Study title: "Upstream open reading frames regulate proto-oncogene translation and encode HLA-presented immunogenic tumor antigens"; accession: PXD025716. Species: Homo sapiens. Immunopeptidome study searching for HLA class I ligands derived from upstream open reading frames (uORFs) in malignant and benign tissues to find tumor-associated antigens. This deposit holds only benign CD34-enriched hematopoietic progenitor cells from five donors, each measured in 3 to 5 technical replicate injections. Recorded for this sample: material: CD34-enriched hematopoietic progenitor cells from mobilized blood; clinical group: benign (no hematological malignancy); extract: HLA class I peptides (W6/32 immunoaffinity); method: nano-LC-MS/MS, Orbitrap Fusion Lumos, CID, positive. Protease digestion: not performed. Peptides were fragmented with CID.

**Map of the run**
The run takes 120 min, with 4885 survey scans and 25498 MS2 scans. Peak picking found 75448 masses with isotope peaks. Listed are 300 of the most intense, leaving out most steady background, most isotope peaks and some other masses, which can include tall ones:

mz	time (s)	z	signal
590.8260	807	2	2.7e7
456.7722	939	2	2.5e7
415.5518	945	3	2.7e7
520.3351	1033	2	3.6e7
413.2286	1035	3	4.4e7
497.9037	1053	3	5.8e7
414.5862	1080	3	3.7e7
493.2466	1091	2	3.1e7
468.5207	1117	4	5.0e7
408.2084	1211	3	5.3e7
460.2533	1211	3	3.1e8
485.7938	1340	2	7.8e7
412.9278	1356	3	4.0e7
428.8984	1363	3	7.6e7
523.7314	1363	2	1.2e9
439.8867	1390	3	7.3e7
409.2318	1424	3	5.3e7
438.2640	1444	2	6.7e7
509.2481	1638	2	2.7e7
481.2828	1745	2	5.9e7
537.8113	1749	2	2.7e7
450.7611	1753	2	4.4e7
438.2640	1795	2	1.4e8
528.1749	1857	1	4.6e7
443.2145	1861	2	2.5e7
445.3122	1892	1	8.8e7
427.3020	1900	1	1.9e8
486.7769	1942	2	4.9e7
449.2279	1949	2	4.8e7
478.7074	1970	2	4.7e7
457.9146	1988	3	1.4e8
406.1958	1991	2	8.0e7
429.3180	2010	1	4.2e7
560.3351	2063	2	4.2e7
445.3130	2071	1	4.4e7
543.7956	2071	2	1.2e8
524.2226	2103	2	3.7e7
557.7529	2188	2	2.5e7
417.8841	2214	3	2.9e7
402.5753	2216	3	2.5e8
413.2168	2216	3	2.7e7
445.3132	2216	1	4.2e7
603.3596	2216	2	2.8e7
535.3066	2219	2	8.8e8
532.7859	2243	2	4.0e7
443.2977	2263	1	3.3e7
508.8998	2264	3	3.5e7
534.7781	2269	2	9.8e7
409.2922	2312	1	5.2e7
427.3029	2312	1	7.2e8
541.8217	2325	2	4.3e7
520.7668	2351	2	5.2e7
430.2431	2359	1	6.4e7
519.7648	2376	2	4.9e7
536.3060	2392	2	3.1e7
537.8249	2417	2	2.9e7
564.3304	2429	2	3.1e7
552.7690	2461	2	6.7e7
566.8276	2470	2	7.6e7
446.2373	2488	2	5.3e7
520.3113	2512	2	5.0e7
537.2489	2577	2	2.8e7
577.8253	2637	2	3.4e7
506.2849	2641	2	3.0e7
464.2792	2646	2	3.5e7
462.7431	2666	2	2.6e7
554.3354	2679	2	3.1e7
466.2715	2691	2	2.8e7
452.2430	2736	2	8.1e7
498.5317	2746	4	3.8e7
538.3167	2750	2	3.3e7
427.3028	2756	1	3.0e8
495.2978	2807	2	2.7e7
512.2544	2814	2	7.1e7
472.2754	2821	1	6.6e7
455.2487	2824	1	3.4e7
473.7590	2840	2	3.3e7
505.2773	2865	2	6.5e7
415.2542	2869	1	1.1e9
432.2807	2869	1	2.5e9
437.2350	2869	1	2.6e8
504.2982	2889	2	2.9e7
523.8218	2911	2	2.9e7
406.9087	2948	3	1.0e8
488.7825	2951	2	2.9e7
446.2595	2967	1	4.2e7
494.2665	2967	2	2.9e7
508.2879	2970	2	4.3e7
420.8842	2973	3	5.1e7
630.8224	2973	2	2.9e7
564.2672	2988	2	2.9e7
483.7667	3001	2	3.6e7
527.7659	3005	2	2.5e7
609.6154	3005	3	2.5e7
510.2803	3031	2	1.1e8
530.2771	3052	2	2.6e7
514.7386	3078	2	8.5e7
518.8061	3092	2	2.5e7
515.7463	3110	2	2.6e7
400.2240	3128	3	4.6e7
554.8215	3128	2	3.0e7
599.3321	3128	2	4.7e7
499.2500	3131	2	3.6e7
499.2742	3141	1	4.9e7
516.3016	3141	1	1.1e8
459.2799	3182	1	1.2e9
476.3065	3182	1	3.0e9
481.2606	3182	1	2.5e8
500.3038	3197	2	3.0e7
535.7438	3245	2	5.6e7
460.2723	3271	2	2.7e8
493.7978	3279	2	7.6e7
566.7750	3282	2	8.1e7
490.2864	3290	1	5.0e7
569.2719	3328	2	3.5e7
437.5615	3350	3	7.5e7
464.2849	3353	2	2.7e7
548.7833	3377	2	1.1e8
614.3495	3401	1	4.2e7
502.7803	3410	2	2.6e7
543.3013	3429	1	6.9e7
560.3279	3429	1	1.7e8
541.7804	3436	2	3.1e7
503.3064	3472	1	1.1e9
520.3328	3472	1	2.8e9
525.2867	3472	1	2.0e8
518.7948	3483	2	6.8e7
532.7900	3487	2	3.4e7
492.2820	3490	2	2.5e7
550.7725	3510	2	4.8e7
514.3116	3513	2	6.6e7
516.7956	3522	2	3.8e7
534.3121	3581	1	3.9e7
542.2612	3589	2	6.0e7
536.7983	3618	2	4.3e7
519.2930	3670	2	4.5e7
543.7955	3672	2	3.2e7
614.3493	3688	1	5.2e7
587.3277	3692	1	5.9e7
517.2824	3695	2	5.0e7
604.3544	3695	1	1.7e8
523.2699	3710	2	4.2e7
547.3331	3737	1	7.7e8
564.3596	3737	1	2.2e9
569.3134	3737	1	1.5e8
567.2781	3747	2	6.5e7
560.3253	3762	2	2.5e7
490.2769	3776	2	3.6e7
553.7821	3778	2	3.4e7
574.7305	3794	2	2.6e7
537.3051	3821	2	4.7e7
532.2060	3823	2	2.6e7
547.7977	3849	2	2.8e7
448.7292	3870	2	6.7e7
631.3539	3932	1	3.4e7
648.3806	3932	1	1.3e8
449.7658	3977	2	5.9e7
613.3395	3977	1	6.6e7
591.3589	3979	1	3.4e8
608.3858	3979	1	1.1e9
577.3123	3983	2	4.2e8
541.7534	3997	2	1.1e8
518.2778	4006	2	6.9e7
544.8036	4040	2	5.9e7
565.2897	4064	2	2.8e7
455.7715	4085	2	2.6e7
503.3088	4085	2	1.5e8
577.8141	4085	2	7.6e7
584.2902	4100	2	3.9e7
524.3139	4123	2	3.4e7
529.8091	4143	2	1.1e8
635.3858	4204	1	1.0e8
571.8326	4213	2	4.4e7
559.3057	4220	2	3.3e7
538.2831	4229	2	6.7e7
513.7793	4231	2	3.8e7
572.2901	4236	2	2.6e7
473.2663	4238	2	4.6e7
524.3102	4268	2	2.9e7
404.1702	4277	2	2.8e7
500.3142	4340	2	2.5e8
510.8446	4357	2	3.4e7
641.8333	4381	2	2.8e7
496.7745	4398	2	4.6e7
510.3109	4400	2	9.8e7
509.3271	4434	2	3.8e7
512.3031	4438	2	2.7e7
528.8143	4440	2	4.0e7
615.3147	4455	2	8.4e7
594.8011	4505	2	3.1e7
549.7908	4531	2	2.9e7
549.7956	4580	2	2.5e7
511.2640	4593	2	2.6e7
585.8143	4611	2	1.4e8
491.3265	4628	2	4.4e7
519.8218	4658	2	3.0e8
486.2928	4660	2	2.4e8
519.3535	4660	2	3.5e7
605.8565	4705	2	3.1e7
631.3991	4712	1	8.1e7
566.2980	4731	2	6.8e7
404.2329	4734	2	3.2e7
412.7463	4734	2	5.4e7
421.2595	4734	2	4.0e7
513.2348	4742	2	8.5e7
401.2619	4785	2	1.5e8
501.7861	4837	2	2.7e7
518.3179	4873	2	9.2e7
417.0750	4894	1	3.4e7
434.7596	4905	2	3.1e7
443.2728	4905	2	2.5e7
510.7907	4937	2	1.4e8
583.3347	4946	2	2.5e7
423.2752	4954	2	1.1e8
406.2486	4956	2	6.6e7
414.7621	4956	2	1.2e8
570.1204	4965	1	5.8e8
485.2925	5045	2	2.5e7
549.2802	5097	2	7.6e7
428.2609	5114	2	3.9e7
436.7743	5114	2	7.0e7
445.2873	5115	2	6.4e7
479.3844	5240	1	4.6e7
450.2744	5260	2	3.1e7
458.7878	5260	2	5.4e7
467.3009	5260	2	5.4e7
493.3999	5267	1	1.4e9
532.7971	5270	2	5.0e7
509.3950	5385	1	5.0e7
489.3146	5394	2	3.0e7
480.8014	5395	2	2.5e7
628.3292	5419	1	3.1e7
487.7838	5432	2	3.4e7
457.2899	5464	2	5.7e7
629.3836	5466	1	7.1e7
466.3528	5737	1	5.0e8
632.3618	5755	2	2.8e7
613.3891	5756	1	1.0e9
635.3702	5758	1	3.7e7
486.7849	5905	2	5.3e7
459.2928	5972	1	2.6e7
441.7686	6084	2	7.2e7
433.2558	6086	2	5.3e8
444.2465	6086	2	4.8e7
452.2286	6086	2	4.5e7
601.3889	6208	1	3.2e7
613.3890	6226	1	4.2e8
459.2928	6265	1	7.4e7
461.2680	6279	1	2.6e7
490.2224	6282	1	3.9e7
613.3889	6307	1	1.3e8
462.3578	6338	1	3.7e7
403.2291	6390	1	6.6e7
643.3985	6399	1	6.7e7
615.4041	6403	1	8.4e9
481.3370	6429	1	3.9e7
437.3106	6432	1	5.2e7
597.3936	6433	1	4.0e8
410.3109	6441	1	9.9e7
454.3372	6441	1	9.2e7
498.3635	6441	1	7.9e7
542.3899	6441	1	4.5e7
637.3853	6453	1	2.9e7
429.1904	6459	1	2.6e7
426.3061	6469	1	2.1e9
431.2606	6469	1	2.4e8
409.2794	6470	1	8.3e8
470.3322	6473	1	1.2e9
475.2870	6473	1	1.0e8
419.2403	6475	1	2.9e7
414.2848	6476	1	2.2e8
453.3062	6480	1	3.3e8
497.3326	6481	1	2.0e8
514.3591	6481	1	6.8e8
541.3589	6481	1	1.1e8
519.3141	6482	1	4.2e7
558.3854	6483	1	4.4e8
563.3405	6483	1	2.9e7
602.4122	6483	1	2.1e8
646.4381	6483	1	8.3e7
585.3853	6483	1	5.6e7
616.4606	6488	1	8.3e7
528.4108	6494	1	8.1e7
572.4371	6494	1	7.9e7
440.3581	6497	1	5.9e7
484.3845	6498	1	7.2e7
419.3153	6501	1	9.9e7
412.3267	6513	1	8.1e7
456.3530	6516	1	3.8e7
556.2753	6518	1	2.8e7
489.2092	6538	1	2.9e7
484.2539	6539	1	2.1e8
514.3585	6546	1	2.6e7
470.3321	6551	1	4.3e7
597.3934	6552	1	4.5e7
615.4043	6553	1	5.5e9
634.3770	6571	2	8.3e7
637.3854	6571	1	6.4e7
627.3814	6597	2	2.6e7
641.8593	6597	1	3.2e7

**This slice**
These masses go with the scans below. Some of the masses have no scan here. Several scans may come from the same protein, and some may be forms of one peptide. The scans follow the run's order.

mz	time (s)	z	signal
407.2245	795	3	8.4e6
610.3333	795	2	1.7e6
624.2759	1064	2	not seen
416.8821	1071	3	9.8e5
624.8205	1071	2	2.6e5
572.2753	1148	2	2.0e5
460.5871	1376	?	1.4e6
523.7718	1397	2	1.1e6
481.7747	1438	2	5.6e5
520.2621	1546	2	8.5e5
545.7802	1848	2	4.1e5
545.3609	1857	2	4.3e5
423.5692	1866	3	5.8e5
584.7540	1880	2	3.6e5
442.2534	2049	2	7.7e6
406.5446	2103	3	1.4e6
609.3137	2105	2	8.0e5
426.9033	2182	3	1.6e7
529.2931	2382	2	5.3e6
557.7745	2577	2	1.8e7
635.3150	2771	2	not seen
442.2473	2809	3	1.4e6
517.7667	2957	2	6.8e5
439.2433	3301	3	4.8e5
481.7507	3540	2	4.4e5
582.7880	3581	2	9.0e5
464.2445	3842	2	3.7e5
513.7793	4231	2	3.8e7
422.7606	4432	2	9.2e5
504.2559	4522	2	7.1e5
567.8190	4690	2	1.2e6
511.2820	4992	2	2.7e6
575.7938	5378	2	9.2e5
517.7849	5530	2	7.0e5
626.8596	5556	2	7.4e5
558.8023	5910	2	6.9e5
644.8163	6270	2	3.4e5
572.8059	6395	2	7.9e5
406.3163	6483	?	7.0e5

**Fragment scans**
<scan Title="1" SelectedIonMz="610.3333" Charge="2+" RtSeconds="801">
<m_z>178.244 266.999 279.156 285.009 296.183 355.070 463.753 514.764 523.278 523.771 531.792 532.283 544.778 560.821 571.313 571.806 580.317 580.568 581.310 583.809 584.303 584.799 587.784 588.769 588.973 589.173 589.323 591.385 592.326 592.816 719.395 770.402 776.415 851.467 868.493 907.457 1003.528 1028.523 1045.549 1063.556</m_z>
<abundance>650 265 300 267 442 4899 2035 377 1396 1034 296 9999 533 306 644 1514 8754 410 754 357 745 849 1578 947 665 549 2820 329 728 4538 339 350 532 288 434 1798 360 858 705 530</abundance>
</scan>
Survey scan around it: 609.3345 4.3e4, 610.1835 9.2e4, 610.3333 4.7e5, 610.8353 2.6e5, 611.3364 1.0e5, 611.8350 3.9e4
Possible identities:
1. RRMGPPVGGHR - 0.99
From: Heterogeneous nuclear ribonucleoprotein L (HNRNPL, P14866)
Peak labels: y7 (719.395), y8 (776.415), y9 (907.457), y10 (1063.556), y10++ (532.283), b8 (851.467), b10 (1045.549), b10++ (523.278), y10-NH3++ (523.771), b2-NH3 (296.183), b5-H2O (580.317), b10-NH3 (1028.523), b10-NH3++ (514.764)

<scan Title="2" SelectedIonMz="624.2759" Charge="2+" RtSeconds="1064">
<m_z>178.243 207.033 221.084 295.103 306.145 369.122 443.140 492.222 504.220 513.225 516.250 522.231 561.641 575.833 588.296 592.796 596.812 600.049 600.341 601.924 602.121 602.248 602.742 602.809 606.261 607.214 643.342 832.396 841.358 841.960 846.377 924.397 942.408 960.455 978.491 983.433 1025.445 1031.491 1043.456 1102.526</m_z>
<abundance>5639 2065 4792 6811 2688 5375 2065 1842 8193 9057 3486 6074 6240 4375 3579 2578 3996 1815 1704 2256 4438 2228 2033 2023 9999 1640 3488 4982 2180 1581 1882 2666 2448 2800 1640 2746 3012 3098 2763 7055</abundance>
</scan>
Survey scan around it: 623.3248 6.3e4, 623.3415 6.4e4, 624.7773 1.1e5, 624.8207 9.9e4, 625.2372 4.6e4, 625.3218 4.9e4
Possible identities:
1. TYHHNSTTTW - 0.99
From: Mothers against decapentaplegic homolog 4 (SMAD4, Q13485)
Peak labels: y2 (306.145), y7 (846.377), y8 (983.433), y8++ (492.222), b7 (841.358), b8 (942.408), b9 (1043.456), b9++ (522.231), b8-H2O (924.397), b9-H2O (1025.445), b9-H2O++ (513.225)
Probably co-isolated: NRFSTPEQAAK, charge 2, m/z 624.82; its peaks: y6 (643.342), b7 (832.396), b8 (960.455), y9 (978.491), b9 (1031.491), b10 (1102.526)

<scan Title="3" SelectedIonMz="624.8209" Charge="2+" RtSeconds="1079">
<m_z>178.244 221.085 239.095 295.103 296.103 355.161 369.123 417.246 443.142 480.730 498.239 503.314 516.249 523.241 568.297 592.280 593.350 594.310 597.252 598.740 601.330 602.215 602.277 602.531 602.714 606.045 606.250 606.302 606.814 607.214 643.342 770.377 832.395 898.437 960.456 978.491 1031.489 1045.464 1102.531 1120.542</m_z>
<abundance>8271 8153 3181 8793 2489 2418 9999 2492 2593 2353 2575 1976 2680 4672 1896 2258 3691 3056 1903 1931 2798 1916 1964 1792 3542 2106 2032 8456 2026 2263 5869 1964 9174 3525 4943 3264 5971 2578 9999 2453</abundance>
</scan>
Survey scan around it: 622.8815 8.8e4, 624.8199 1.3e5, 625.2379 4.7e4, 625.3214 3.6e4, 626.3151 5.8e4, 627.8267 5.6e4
Possible identities:
1. NRFSTPEQAAK - 0.99
From: Heterogeneous nuclear ribonucleoprotein L (HNRNPL, P14866)
Peak labels: y4 (417.246), y6 (643.342), y9 (978.491), b5 (606.302), b7 (832.395), b8 (960.456), b8++ (480.730), b9 (1031.489), b9++ (516.249), b10 (1102.531), int(PEQ) (355.161)

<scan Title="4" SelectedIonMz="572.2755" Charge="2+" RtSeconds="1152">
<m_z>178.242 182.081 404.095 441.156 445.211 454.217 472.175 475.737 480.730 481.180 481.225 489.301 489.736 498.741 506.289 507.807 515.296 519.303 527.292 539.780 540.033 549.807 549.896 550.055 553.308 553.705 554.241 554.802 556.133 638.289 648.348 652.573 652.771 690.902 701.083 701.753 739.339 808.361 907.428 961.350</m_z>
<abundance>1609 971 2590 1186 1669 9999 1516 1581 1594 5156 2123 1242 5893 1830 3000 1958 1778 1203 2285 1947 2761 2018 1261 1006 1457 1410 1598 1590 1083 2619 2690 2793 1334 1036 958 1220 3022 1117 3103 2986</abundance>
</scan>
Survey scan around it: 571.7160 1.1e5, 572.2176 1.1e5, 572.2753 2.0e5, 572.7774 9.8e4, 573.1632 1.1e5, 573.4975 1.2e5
Possible identities:
1. KRYAESGDAF - 0.90
From: Thromboxane-A synthase (TBXAS1, P24557)
Peak labels: b4 (519.303), b5 (648.348), b8 (907.428), b8++ (454.217), b9++ (489.736), b8-H2O++ (445.211), b9-H2O++ (480.730), b9-NH3++ (481.225)

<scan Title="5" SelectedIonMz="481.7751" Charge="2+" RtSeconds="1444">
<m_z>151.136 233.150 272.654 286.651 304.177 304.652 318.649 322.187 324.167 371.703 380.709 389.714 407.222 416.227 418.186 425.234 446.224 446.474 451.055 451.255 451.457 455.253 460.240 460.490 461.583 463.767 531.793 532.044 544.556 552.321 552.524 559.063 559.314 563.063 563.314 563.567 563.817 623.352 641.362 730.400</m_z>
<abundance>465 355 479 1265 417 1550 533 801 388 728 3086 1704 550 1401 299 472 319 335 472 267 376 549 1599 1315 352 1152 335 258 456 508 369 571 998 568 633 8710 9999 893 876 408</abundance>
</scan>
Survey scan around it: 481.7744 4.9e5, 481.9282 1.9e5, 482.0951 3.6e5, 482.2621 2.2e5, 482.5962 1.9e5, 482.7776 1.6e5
Possible identities:
1. LAHLTGHTL - 0.85
Peak labels: y2 (233.150), y6 (641.362), y7++ (389.714), y8++ (425.234), b3 (322.187), b7 (730.400), b8++ (416.227), y6-H2O (623.352), y7-H2O++ (380.709), b3-H2O (304.177), b8-H2O++ (407.222)

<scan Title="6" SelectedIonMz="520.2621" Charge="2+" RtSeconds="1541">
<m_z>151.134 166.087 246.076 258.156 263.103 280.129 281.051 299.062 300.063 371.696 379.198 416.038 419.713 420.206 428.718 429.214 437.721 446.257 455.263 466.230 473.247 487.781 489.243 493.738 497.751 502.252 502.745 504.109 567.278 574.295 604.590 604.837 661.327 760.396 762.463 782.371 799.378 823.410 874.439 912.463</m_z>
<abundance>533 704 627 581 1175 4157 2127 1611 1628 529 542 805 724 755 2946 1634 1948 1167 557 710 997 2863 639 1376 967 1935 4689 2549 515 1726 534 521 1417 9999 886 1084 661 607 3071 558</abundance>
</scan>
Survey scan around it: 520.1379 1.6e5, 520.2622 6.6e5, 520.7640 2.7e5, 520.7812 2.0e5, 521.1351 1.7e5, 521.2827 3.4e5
Possible identities:
1. TRSQTSVNF - 0.99
From: E3 ubiquitin-protein ligase RNF6 (RNF6, Q9Y252)
Peak labels: y1 (166.087), y2 (280.129), y3 (379.198), y4 (466.230), y5 (567.278), y7 (782.371), b2 (258.156), b4 (473.247), b5 (574.295), b6 (661.327), b7 (760.396), b8 (874.439), b8++ (437.721), y2-NH3 (263.103), b7-H2O++ (371.696), b8-H2O++ (428.718), b8-NH3++ (429.214)

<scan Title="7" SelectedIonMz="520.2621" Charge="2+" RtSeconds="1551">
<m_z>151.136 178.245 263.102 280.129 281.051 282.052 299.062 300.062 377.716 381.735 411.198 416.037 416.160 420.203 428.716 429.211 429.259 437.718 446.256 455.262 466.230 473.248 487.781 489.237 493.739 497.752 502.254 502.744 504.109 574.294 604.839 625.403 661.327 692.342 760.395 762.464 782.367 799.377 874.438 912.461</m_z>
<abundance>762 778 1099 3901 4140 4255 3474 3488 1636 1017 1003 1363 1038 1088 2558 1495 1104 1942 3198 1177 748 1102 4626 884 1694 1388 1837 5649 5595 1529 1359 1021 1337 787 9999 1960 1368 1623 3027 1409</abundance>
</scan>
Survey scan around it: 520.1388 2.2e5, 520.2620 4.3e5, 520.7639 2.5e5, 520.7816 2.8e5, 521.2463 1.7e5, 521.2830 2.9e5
Same precursor as scan 6 and at about the same time. Recurring here: that scan's b5, b6, b7, b8, b8++, y2, y4 and y7.
Possible identities:
1. TRSQTSVNF - 0.99
From: E3 ubiquitin-protein ligase RNF6 (RNF6, Q9Y252)
Peak labels: y2 (280.129), y4 (466.230), y7 (782.367), b4 (473.248), b5 (574.294), b6 (661.327), b7 (760.395), b8 (874.438), b8++ (437.718), y2-NH3 (263.102), b8-H2O++ (428.716), b8-NH3++ (429.211)

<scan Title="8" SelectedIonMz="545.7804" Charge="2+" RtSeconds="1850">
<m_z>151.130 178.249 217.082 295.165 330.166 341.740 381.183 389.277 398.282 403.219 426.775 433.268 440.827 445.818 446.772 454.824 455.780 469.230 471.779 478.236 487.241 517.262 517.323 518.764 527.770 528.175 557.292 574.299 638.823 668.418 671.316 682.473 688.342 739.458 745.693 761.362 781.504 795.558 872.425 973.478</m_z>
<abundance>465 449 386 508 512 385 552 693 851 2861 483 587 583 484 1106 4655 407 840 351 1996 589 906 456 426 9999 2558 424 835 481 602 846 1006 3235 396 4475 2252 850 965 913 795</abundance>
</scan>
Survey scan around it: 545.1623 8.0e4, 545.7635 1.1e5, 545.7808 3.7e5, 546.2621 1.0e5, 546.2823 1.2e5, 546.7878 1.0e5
Possible identities:
1. KWSTANPSTV - 0.90
From: CLIP-associating protein 2 (CLASP2, O75122)
Peak labels: y4 (403.219), y5 (517.262), b5 (574.299), b6 (688.342), b8 (872.425), b9 (973.478), b9++ (487.241), b6-NH3 (671.316), b9-H2O++ (478.236)

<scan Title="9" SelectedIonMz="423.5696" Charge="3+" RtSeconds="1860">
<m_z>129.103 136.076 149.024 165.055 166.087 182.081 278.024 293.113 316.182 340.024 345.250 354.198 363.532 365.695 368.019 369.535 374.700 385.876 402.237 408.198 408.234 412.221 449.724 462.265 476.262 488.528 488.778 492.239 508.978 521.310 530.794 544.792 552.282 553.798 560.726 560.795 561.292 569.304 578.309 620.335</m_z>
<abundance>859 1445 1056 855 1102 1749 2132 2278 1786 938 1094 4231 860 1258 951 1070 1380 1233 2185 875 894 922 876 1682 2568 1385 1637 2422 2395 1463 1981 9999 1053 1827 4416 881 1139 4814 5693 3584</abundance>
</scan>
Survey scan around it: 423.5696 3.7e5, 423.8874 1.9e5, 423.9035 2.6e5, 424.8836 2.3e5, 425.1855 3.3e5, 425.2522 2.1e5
Possible identities:
1. GRMFKQFNKL - 0.90
From: Transcription intermediary factor 1-beta (TRIM28, Q13263)
Peak labels: y4 (521.310), b4 (492.239), b5 (620.335), b6++ (374.700), b9++ (569.304), b6-H2O++ (365.695), b9-NH3++ (560.795), b9-NH3++ isotope (561.292)

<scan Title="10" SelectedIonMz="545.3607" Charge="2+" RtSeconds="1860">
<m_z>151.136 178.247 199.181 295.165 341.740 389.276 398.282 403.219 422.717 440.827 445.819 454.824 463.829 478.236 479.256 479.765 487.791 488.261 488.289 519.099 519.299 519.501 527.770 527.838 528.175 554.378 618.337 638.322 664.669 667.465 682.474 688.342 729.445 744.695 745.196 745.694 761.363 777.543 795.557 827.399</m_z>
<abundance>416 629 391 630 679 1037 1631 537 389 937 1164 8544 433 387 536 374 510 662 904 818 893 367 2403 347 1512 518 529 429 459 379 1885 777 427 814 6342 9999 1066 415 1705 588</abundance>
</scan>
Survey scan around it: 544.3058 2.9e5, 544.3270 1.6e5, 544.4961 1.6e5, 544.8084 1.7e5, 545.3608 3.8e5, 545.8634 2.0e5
Possible identities:
1. GRKVLKLLY - 0.99
From: E3 ubiquitin-protein ligase DTX3L (DTX3L, Q8TDB6)
Peak labels: y2 (295.165), b5 (554.378), b6 (682.474), b6++ (341.740), b7 (795.557), b7++ (398.282), b8++ (454.824), b7-H2O (777.543), b7-H2O++ (389.276), b8-H2O++ (445.819)

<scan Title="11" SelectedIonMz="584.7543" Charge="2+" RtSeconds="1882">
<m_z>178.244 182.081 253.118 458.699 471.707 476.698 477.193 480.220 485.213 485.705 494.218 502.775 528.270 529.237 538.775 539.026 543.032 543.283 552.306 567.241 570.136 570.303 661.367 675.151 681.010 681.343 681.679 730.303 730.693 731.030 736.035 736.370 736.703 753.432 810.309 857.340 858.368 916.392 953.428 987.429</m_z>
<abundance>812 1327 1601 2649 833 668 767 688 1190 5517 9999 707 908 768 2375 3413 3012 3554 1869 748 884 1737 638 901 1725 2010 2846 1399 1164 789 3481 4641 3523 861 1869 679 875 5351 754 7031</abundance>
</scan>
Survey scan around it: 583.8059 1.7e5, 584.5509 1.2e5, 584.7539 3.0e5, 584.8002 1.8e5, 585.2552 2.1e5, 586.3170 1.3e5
Possible identities:
1. RENESNWAY - 0.99
From: GTPase IMAP family member 5 (GIMAP5, Q96F15)
Peak labels: y1 (182.081), y2 (253.118), b4 (529.237), b7 (916.392), b7++ (458.699), b8 (987.429), b8++ (494.218), b8-H2O++ (485.213), b8-NH3++ (485.705)

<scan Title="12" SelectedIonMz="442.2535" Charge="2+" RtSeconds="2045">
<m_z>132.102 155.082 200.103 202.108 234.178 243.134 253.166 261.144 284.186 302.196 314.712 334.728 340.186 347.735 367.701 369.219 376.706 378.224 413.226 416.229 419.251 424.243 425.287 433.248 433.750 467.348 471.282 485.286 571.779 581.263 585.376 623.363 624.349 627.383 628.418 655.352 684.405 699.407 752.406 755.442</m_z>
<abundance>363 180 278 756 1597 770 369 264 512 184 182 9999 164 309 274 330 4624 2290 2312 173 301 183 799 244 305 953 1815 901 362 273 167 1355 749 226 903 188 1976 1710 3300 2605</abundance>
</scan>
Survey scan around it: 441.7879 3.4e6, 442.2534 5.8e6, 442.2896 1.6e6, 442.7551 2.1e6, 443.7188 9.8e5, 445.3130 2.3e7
Possible identities:
1. GAAGRPLEL - 0.99
From: Lamina-associated polypeptide 2, isoforms beta/gamma (TMPO, P42167)
Peak labels: y1 (132.102), y2 (261.144), y4 (471.282), y5 (627.383), y6 (684.405), y7 (755.442), y7++ (378.224), b3 (200.103), b5 (413.226), b7 (623.363), b8 (752.406), b8++ (376.706), y2-H2O (243.134), y7-H2O++ (369.219), b8-H2O++ (367.701), parent-H2O++ (433.248), int(PLE) (340.186)

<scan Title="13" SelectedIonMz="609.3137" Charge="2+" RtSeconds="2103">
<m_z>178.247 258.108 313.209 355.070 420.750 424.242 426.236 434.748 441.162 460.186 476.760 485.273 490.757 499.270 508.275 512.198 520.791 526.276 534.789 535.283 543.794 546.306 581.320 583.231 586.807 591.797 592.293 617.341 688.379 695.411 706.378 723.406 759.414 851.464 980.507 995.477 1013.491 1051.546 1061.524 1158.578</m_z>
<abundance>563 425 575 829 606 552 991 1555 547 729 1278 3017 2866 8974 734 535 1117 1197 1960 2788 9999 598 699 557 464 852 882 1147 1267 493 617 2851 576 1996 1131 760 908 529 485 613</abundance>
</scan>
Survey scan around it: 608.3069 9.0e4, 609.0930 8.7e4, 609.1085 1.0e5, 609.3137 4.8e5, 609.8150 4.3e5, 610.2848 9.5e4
Possible identities:
1. RRQWLQEAM - 0.99
From: Hsp70-binding protein 1 (HSPBP1, Q9NZL4)
Peak labels: y8 (1061.524), b2 (313.209), b6++ (434.748), b7++ (499.270), b8++ (534.789), y4-H2O (460.186), b3-NH3 (424.242), b5-NH3 (723.406), b6-NH3 (851.464), b6-NH3++ (426.236), b7-NH3 (980.507), b7-NH3++ (490.757), b8-NH3 (1051.546), b8-NH3++ (526.276), int(QE) (258.108)

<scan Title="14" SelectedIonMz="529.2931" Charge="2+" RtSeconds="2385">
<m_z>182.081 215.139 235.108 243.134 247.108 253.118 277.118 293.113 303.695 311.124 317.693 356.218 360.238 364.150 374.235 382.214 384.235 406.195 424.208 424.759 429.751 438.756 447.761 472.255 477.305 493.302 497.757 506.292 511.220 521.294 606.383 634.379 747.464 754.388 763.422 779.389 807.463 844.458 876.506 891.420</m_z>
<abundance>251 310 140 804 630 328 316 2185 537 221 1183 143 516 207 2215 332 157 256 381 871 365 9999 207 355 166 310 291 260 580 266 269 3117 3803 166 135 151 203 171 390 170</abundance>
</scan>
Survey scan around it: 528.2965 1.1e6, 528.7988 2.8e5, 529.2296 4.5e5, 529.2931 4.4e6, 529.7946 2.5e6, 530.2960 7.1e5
Possible identities:
1. GRLGHILEY - 0.99
From: Kelch-like protein 7 (KLHL7, Q8IXQ5)
Peak labels: y1 (182.081), y2 (311.124), y3 (424.208), y7 (844.458), b4 (384.235), b5 (521.294), b6 (634.379), b6++ (317.693), b7 (747.464), b7++ (374.235), b8 (876.506), b8++ (438.756), y2-H2O (293.113), y3-H2O (406.195), b8-H2O++ (429.751), a5 (493.302), a6 (606.383), int(LE-CO) (215.139), int(LE) (243.134), int(ILE) (356.218)

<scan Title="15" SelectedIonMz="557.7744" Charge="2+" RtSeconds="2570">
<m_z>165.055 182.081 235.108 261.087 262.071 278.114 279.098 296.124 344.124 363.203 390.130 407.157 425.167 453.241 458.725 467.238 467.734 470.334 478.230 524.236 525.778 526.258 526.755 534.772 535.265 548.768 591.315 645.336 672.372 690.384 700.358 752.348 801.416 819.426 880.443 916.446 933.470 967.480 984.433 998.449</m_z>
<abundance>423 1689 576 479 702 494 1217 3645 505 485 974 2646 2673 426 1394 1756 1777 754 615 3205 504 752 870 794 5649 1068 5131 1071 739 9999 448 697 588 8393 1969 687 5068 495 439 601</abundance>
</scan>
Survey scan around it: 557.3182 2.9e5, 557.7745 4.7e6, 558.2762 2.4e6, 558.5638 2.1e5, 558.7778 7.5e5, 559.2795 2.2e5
Possible identities:
1. FSKDIVENY - 0.99
From: Transcription intermediary factor 1-beta (TRIM28, Q13263)
Peak labels: y1 (182.081), y2 (296.124), y3 (425.167), y4 (524.236), y6 (752.348), y7 (880.443), y8 (967.480), b2 (235.108), b3 (363.203), b4 (478.230), b5 (591.315), b6 (690.384), b7 (819.426), b8 (933.470), b8++ (467.238), y2-H2O (278.114), y2-NH3 (279.098), y3-H2O (407.157), b6-H2O (672.372), b7-H2O (801.416), b8-NH3 (916.446), b8-NH3++ (458.725), parent-H2O++ (548.768)

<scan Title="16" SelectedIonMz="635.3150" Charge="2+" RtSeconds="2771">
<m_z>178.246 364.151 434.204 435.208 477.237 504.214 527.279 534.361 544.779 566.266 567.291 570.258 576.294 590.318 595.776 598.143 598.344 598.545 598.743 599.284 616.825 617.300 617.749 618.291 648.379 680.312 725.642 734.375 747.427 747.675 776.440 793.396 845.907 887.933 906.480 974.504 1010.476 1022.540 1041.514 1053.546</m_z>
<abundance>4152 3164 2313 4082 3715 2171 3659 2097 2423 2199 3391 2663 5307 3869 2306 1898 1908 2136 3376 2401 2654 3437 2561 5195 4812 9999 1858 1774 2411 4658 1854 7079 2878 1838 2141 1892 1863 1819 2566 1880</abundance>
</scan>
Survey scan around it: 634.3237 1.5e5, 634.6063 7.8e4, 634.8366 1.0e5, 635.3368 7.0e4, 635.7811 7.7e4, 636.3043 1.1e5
Possible identities:
1. SEFIINNRNY - 0.99
From: Zinc finger protein 510 (ZNF510, Q9Y2H8)
Peak labels: y4 (566.266), y5 (680.312), y6 (793.396), y7 (906.480), y8 (1053.546), y8++ (527.279), b3 (364.151), b4 (477.237), b5 (590.318), b8 (974.504), b9++ (544.779)

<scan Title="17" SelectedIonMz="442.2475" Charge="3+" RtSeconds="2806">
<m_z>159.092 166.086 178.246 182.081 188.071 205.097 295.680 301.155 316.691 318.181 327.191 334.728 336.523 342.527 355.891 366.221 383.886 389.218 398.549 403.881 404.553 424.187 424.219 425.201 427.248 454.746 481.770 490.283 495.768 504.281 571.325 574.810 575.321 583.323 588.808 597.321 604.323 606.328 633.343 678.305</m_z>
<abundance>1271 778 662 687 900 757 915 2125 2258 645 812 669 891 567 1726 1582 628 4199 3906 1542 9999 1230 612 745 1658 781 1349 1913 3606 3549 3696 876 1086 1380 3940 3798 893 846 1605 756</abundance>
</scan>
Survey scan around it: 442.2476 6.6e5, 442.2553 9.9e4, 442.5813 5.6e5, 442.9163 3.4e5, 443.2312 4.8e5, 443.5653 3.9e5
Possible identities:
1. RRYREFVWL - 0.99
From: Sorting nexin-11 (SNX11, Q9Y5W9) (or a close relative)
Peak labels: y2 (318.181), b4++ (316.691), b6++ (454.746), b7++ (504.281), b8++ (597.321), b7-NH3++ (495.768), b8-NH3++ (588.808), immonium W (159.092)

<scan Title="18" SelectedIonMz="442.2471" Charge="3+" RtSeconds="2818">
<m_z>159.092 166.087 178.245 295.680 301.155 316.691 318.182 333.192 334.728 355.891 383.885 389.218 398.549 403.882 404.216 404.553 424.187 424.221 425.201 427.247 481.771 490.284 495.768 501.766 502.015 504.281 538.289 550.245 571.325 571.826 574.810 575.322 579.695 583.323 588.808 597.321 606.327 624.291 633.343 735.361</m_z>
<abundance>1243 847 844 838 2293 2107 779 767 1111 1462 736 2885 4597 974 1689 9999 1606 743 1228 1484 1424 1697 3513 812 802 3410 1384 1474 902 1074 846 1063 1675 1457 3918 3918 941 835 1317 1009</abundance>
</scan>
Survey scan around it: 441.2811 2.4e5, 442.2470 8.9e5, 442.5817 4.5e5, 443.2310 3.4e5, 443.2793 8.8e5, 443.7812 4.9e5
Same precursor as scan 17 and at about the same time. Shared peaks include that scan's b4++, b7++, b8++ and y2.
Possible identities:
1. RRYREFVWL - 0.90
From: Sorting nexin-11 (SNX11, Q9Y5W9) (or a close relative)
Peak labels: y2 (318.182), b4++ (316.691), b7++ (504.281), b8++ (597.321), b7-NH3++ (495.768), b8-NH3++ (588.808), immonium W (159.092)

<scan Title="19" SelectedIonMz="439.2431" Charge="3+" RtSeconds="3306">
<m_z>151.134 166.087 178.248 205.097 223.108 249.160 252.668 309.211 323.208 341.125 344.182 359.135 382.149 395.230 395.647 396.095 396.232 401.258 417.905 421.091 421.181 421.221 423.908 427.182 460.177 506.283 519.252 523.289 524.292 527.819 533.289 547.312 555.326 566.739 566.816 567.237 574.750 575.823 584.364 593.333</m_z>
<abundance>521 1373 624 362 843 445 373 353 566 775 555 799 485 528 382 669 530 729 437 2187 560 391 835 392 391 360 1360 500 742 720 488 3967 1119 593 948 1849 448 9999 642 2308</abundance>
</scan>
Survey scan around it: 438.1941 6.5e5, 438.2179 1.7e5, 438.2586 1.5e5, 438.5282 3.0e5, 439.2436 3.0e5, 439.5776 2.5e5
Possible identities:
1. YRVLLRYEGF - 0.90
From: Lethal(3)malignant brain tumor-like protein 2 (L3MBTL2, Q969R5)
Peak labels: y1 (166.087), y2 (223.108), b5++ (323.208), b6++ (401.258), b8++ (547.312), b9++ (575.823), y2-H2O (205.097), b9-H2O++ (566.816)

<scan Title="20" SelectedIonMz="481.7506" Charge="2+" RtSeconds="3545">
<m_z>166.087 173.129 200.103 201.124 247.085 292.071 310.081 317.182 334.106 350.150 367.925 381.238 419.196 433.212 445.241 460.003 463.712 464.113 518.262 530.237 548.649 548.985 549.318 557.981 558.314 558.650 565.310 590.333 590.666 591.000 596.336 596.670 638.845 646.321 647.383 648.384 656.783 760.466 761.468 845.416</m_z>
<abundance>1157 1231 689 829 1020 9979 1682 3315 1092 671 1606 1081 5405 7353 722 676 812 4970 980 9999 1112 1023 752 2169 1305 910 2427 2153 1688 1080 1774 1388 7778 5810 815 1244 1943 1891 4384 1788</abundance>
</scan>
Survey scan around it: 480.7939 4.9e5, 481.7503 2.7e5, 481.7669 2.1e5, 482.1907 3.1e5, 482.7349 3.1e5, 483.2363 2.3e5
Possible identities:
1. ALFDAQAQV - 0.90
From: Non-receptor tyrosine-protein kinase TYK2 (TYK2, P29597)
Peak labels: y3 (317.182), y4 (445.241), b5 (518.262), b6 (646.321), b8 (845.416)

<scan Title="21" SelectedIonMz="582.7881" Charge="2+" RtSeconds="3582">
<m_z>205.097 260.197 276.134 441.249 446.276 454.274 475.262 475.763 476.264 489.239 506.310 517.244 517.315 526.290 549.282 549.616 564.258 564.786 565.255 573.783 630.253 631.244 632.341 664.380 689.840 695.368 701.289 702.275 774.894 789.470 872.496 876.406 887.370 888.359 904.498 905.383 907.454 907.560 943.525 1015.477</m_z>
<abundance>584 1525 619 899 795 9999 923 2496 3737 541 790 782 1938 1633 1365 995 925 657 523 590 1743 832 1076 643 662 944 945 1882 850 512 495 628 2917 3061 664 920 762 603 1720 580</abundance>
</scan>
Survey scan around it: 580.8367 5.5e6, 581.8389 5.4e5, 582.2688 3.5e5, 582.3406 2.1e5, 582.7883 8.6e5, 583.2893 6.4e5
Possible identities:
1. QEFQDAWKL - 0.99
From: NADPH oxidase 2 (CYBB, P04839)
Peak labels: y2 (260.197), y3 (446.276), y4 (517.315), y5 (632.341), b7 (905.383), b8++ (517.244), b5-H2O (630.253), b5-NH3 (631.244), b6-H2O (701.289), b6-NH3 (702.275), b7-H2O (887.370), b7-NH3 (888.359), b8-H2O (1015.477), parent-H2O++ (573.783)

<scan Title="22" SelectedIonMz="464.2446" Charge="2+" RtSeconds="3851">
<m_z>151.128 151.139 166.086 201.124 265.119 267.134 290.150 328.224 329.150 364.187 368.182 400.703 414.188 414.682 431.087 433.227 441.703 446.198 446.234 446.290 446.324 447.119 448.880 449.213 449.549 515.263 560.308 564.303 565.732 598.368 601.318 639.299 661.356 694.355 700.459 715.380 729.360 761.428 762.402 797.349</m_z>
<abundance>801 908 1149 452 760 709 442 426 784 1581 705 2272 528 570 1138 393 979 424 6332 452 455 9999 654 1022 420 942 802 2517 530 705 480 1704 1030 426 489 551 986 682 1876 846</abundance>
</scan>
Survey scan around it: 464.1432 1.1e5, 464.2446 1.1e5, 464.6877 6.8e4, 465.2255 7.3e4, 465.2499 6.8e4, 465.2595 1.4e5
Possible identities:
1. TYVPVTTF - 0.99
From: Large ribosomal subunit protein eL31 (RPL31, P62899)
Peak labels: y1 (166.086), y2 (267.134), y3 (368.182), y5 (564.303), b2 (265.119), b3 (364.187), b5 (560.308), b6 (661.356), b7 (762.402)

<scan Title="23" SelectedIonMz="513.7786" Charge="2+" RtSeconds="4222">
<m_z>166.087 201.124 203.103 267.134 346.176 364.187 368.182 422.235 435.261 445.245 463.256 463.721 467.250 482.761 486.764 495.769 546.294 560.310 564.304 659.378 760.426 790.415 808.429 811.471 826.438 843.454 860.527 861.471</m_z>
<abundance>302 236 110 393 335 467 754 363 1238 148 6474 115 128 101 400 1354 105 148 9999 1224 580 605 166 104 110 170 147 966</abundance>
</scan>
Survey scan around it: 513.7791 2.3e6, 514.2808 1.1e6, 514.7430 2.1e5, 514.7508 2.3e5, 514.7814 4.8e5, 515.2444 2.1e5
Relative to scan 22, the neutral mass is about 99.07 Da heavier. Recurring here: that scan's y1, y2, y3 and y5. Shifted by that mass: that scan's b2 to 364.187 (b3 here), b3 to 463.256 (b4 here), b5 to 659.378 (b6 here), b6 to 760.426 (b7 here), b7 to 861.471 (b8 here).
Possible identities:
1. VTYVPVTTF - 0.99
From: Large ribosomal subunit protein eL31 (RPL31, P62899)
Peak labels: y1 (166.087), y2 (267.134), y3 (368.182), y4 (467.250), y5 (564.304), y7 (826.438), b2 (201.124), b3 (364.187), b4 (463.256), b5 (560.310), b6 (659.378), b7 (760.426), b8 (861.471), y5-H2O (546.294), y7-H2O (808.429), b3-H2O (346.176), b4-H2O (445.245), a4 (435.261), int(TT) (203.103)

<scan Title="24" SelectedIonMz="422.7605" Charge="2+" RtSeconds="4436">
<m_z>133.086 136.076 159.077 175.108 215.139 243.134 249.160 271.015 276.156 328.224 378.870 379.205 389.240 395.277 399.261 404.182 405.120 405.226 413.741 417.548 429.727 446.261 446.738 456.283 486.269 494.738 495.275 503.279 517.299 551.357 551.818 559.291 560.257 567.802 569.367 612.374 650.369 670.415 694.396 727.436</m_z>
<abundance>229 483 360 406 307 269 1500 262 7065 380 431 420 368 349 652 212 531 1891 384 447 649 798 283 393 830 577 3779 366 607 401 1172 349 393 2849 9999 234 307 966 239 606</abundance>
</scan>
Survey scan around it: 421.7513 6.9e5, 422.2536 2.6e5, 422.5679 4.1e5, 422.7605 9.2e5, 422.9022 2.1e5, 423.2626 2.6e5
Possible identities:
1. TLLAGITGV - 0.99
From: NADPH oxidase 2 (CYBB, P04839)
Peak labels: y2 (175.108), y3 (276.156), y4 (389.240), y5 (446.261), y6 (517.299), b2 (215.139), b3 (328.224), b4 (399.261), b5 (456.283), b6 (569.367), b7 (670.415), b8 (727.436), y7-H2O (612.374), b6-H2O (551.357), int(TG) (159.077)

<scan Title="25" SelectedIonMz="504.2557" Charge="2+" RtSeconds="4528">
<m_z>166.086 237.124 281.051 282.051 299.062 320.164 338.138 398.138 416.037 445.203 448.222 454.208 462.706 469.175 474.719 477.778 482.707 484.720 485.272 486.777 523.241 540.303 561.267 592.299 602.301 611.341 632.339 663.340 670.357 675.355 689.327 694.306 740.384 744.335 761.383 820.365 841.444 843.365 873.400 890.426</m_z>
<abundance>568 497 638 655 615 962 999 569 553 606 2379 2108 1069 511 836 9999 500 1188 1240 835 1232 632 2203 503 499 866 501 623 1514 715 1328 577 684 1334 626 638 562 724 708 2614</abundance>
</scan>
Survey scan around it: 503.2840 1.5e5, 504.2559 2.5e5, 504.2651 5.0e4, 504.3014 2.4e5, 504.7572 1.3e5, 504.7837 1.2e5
Possible identities:
1. SLLGNFEEV - 0.95
From: Rho guanine nucleotide exchange factor 6 (ARHGEF6, Q15052)
Peak labels: y4 (523.241), y6 (694.306), b5 (485.272), b6 (632.339), b7 (761.383), b8 (890.426), b8-NH3 (873.400)
Probably co-isolated: TLPEVAECF, charge 2, m/z 504.74; its peaks: y1 (166.086), y3 (398.138), y4 (469.175), b5 (540.303), b6 (611.341), b7 (740.384)

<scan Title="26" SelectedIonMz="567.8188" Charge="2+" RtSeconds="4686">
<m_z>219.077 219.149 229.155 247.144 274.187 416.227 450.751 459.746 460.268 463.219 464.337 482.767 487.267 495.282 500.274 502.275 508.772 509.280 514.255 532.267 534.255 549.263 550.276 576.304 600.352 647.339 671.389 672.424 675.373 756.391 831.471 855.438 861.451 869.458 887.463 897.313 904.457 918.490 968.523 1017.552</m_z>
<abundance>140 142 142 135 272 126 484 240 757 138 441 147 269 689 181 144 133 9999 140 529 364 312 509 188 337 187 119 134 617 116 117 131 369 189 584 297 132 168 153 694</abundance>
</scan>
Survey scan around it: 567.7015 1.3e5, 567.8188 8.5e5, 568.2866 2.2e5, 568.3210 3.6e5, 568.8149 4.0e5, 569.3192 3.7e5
Possible identities:
1. GLYELVWRV - 0.99
From: Dehydrodolichyl diphosphate synthase complex subunit NUS1 (NUS1, Q96E22)
Peak labels: y2 (274.187), y3 (460.268), y5 (672.424), y7++ (482.767), b4 (463.219), b5 (576.304), b6 (675.373), b7 (861.451), b8 (1017.552), b8++ (509.280), b8-H2O++ (500.274)
Probably co-isolated: VFDTAIAHLF, charge 2, m/z 567.30; its peaks: b2 (247.144), y3 (416.227), y4 (487.267), b5 (534.255), y5 (600.352), b6 (647.339), y6 (671.389), b8 (855.438), y8 (887.463), b9 (968.523)

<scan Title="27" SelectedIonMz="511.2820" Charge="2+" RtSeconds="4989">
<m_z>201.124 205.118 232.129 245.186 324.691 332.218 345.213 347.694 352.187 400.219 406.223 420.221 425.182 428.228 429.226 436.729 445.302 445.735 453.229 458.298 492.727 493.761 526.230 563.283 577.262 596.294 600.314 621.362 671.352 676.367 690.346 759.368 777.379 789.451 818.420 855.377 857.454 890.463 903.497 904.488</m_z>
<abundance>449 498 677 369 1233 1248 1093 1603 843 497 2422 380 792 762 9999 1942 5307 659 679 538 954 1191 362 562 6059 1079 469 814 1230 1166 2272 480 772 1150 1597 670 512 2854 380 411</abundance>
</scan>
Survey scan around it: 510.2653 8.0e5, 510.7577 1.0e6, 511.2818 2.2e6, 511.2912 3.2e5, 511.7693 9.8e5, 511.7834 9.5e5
Possible identities:
1. GNYELISLL - 0.55
2. IQDGYLSLL - 0.25
The evidence is split between these peptides.
Peak labels, assuming the first: y2 (245.186), y3 (332.218), y4 (445.302), b5 (577.262), b6 (690.346), b7 (777.379), b8 (890.463), b7-H2O (759.368)
Probably co-isolated: SLAQYLINV, charge 2, m/z 510.79; its peaks: b2 (201.124), y2 (232.129), y3 (345.213), b4 (400.219), y4 (458.298), b5 (563.283), y5 (621.362), b6 (676.367), b7 (789.451), b8 (903.497)

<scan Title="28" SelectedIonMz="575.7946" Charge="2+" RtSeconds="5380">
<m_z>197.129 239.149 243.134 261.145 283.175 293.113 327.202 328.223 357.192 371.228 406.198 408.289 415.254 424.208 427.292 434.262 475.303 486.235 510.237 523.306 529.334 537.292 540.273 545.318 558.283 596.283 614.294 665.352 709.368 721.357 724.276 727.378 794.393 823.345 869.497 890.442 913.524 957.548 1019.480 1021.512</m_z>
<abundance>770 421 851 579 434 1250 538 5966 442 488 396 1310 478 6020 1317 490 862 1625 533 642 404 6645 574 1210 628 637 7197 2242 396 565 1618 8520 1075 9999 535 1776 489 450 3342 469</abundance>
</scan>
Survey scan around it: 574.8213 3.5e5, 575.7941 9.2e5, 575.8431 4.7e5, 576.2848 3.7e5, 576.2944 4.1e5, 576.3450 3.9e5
Possible identities:
1. GLWEGALYEI - 0.99
From: Transmembrane channel-like protein 8 (TMC8, Q8IU68)
Peak labels: y2 (261.145), y3 (424.208), y4 (537.292), y6 (665.352), y7 (794.393), b3 (357.192), b4 (486.235), b6 (614.294), b7 (727.378), b8 (890.442), b9 (1019.480), y2-H2O (243.134), y3-H2O (406.198), b6-H2O (596.283), b7-H2O (709.368), int(YE) (293.113)
Probably co-isolated: YMDQWVPVI, charge 2, m/z 575.78; its peaks: y3 (328.223), y4 (427.292), b5 (724.276), b6 (823.345)

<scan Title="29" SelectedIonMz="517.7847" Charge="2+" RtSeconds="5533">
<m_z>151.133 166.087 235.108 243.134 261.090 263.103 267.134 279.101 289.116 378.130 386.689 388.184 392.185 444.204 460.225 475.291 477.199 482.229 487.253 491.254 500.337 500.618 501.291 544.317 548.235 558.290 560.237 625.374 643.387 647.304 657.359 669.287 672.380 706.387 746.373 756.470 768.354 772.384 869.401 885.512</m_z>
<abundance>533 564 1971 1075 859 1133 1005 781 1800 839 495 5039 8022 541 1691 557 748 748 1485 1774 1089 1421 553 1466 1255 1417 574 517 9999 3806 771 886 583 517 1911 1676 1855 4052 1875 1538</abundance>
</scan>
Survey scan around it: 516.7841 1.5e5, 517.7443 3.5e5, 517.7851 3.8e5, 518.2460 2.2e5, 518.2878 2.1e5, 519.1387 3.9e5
Possible identities:
1. VLMSLVIEM - 0.99
From: Cbp/p300-interacting transactivator 2 (CITED2, Q99967)
Peak labels: y2 (279.101), y3 (392.185), y4 (491.254), b5 (544.317), b6 (643.387), b7 (756.470), b8 (885.512), y2-H2O (261.090), b6-H2O (625.374)

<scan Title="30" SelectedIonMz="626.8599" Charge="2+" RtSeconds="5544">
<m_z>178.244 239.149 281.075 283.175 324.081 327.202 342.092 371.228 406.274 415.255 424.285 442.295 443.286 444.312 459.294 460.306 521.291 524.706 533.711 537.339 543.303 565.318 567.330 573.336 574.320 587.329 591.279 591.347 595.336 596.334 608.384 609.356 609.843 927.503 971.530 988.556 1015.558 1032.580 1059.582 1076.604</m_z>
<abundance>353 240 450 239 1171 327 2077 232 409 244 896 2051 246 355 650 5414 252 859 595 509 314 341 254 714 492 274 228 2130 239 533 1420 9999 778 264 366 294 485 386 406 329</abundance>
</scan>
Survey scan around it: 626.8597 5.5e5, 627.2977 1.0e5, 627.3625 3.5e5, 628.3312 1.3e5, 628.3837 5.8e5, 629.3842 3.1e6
Possible identities: no confident match

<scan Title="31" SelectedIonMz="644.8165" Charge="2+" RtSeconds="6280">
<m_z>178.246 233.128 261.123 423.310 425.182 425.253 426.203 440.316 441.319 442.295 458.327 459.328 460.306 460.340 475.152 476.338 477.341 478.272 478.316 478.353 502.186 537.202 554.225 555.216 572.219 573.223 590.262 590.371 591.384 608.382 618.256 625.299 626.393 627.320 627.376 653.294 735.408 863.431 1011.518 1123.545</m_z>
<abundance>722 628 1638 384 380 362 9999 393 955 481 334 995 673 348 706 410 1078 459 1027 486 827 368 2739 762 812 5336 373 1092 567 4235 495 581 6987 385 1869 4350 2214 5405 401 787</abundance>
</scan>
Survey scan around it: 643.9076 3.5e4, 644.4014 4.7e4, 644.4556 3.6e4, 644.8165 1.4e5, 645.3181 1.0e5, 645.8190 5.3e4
Possible identities:
1. NYFEVPLPYF - 0.99
From: E3 ubiquitin-protein ligase DTX3L (DTX3L, Q8TDB6)
Peak labels: y3 (426.203), y6 (735.408), y8 (1011.518), b3 (425.182), b4 (554.225), b5 (653.294), b7 (863.431), b9 (1123.545), b4-NH3 (537.202), a5 (625.299), int(PY-CO) (233.128), int(PY) (261.123)

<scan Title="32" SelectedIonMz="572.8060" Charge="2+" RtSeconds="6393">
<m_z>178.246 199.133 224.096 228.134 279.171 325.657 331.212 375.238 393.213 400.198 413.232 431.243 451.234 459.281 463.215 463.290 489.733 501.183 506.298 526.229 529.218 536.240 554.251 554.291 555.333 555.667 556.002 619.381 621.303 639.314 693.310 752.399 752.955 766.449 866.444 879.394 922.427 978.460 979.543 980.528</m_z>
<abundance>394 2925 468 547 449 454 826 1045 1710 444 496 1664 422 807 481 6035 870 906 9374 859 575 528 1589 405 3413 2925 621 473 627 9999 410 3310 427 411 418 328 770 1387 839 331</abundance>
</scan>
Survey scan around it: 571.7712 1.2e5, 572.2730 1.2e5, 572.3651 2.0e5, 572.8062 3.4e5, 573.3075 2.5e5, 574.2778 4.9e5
Possible identities:
1. SYQFILNLF - 0.99
From: TATA box-binding protein-associated factor RNA polymerase I subunit B (TAF1B, Q53T94)
Peak labels: y2 (279.171), y3 (393.213), y4 (506.298), y5 (619.381), y6 (766.449), b4 (526.229), b5 (639.314), b6 (752.399), b7 (866.444), b5-H2O (621.303), int(LN) (228.134)

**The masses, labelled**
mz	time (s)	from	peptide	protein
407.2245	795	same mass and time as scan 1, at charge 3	RRMGPPVGGHR	HNRNPL
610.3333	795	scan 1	RRMGPPVGGHR	HNRNPL
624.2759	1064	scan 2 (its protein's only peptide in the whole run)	TYHHNSTTTW	SMAD4 (rests on one peptide)
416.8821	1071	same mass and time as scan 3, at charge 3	NRFSTPEQAAK	HNRNPL
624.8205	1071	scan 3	NRFSTPEQAAK	HNRNPL
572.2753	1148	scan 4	KRYAESGDAF	TBXAS1
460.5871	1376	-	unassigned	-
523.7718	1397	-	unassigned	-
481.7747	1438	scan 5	LAHLTGHTL	-
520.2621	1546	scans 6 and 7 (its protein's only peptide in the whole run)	TRSQTSVNF	RNF6 (rests on one peptide)
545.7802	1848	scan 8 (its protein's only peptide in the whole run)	KWSTANPSTV	CLASP2 (rests on one peptide)
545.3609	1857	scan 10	GRKVLKLLY	DTX3L
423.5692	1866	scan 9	GRMFKQFNKL	TRIM28
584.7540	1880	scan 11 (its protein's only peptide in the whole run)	RENESNWAY	GIMAP5 (rests on one peptide)
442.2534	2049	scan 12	GAAGRPLEL	TMPO
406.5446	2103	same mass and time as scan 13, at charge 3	RRQWLQEAM	HSPBP1
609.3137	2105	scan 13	RRQWLQEAM	HSPBP1
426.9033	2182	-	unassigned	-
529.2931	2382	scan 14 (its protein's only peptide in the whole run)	GRLGHILEY	KLHL7 (rests on one peptide)
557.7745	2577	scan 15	FSKDIVENY	TRIM28
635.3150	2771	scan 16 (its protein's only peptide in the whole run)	SEFIINNRNY	ZNF510 (rests on one peptide)
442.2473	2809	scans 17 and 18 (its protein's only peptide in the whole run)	RRYREFVWL	SNX11 (or a close relative) (rests on one peptide)
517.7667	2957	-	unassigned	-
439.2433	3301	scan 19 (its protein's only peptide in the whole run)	YRVLLRYEGF	L3MBTL2 (rests on one peptide)
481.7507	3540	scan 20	ALFDAQAQV	TYK2
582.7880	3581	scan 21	QEFQDAWKL	CYBB
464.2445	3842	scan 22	TYVPVTTF	RPL31
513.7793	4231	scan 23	VTYVPVTTF	RPL31
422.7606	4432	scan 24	TLLAGITGV	CYBB
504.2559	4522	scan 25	SLLGNFEEV	ARHGEF6
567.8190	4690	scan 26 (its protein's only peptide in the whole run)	GLYELVWRV	NUS1 (rests on one peptide)
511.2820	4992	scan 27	GNYELISLL (uncertain)	-
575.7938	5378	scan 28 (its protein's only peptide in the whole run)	GLWEGALYEI	TMC8 (rests on one peptide)
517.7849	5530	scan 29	VLMSLVIEM	CITED2
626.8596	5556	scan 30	unassigned	-
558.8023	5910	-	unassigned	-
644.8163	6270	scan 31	NYFEVPLPYF	DTX3L
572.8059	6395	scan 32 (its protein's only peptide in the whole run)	SYQFILNLF	TAF1B (rests on one peptide)
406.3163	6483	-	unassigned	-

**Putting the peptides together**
- Scans 1 and 3: 2 peptides of Heterogeneous nuclear ribonucleoprotein L (HNRNPL, P14866). These scans cover residues 343-353 and 483-493 of its 589 residues.
- Scans 9 and 15: 2 peptides of Transcription intermediary factor 1-beta (TRIM28, Q13263). These scans cover residues 125-133 and 766-775 of its 835 residues.
- Scans 10 and 31: 2 peptides of E3 ubiquitin-protein ligase DTX3L (DTX3L, Q8TDB6). These scans cover residues 234-243 and 670-678 of its 740 residues.
- Scans 21 and 24: 2 peptides of NADPH oxidase 2 (CYBB, P04839). These scans cover residues 172-180 and 374-382 of its 570 residues.
- Scans 22 and 23: 2 peptides of Large ribosomal subunit protein eL31 (RPL31, P62899). These scans cover residues 106-114 of its 125 residues.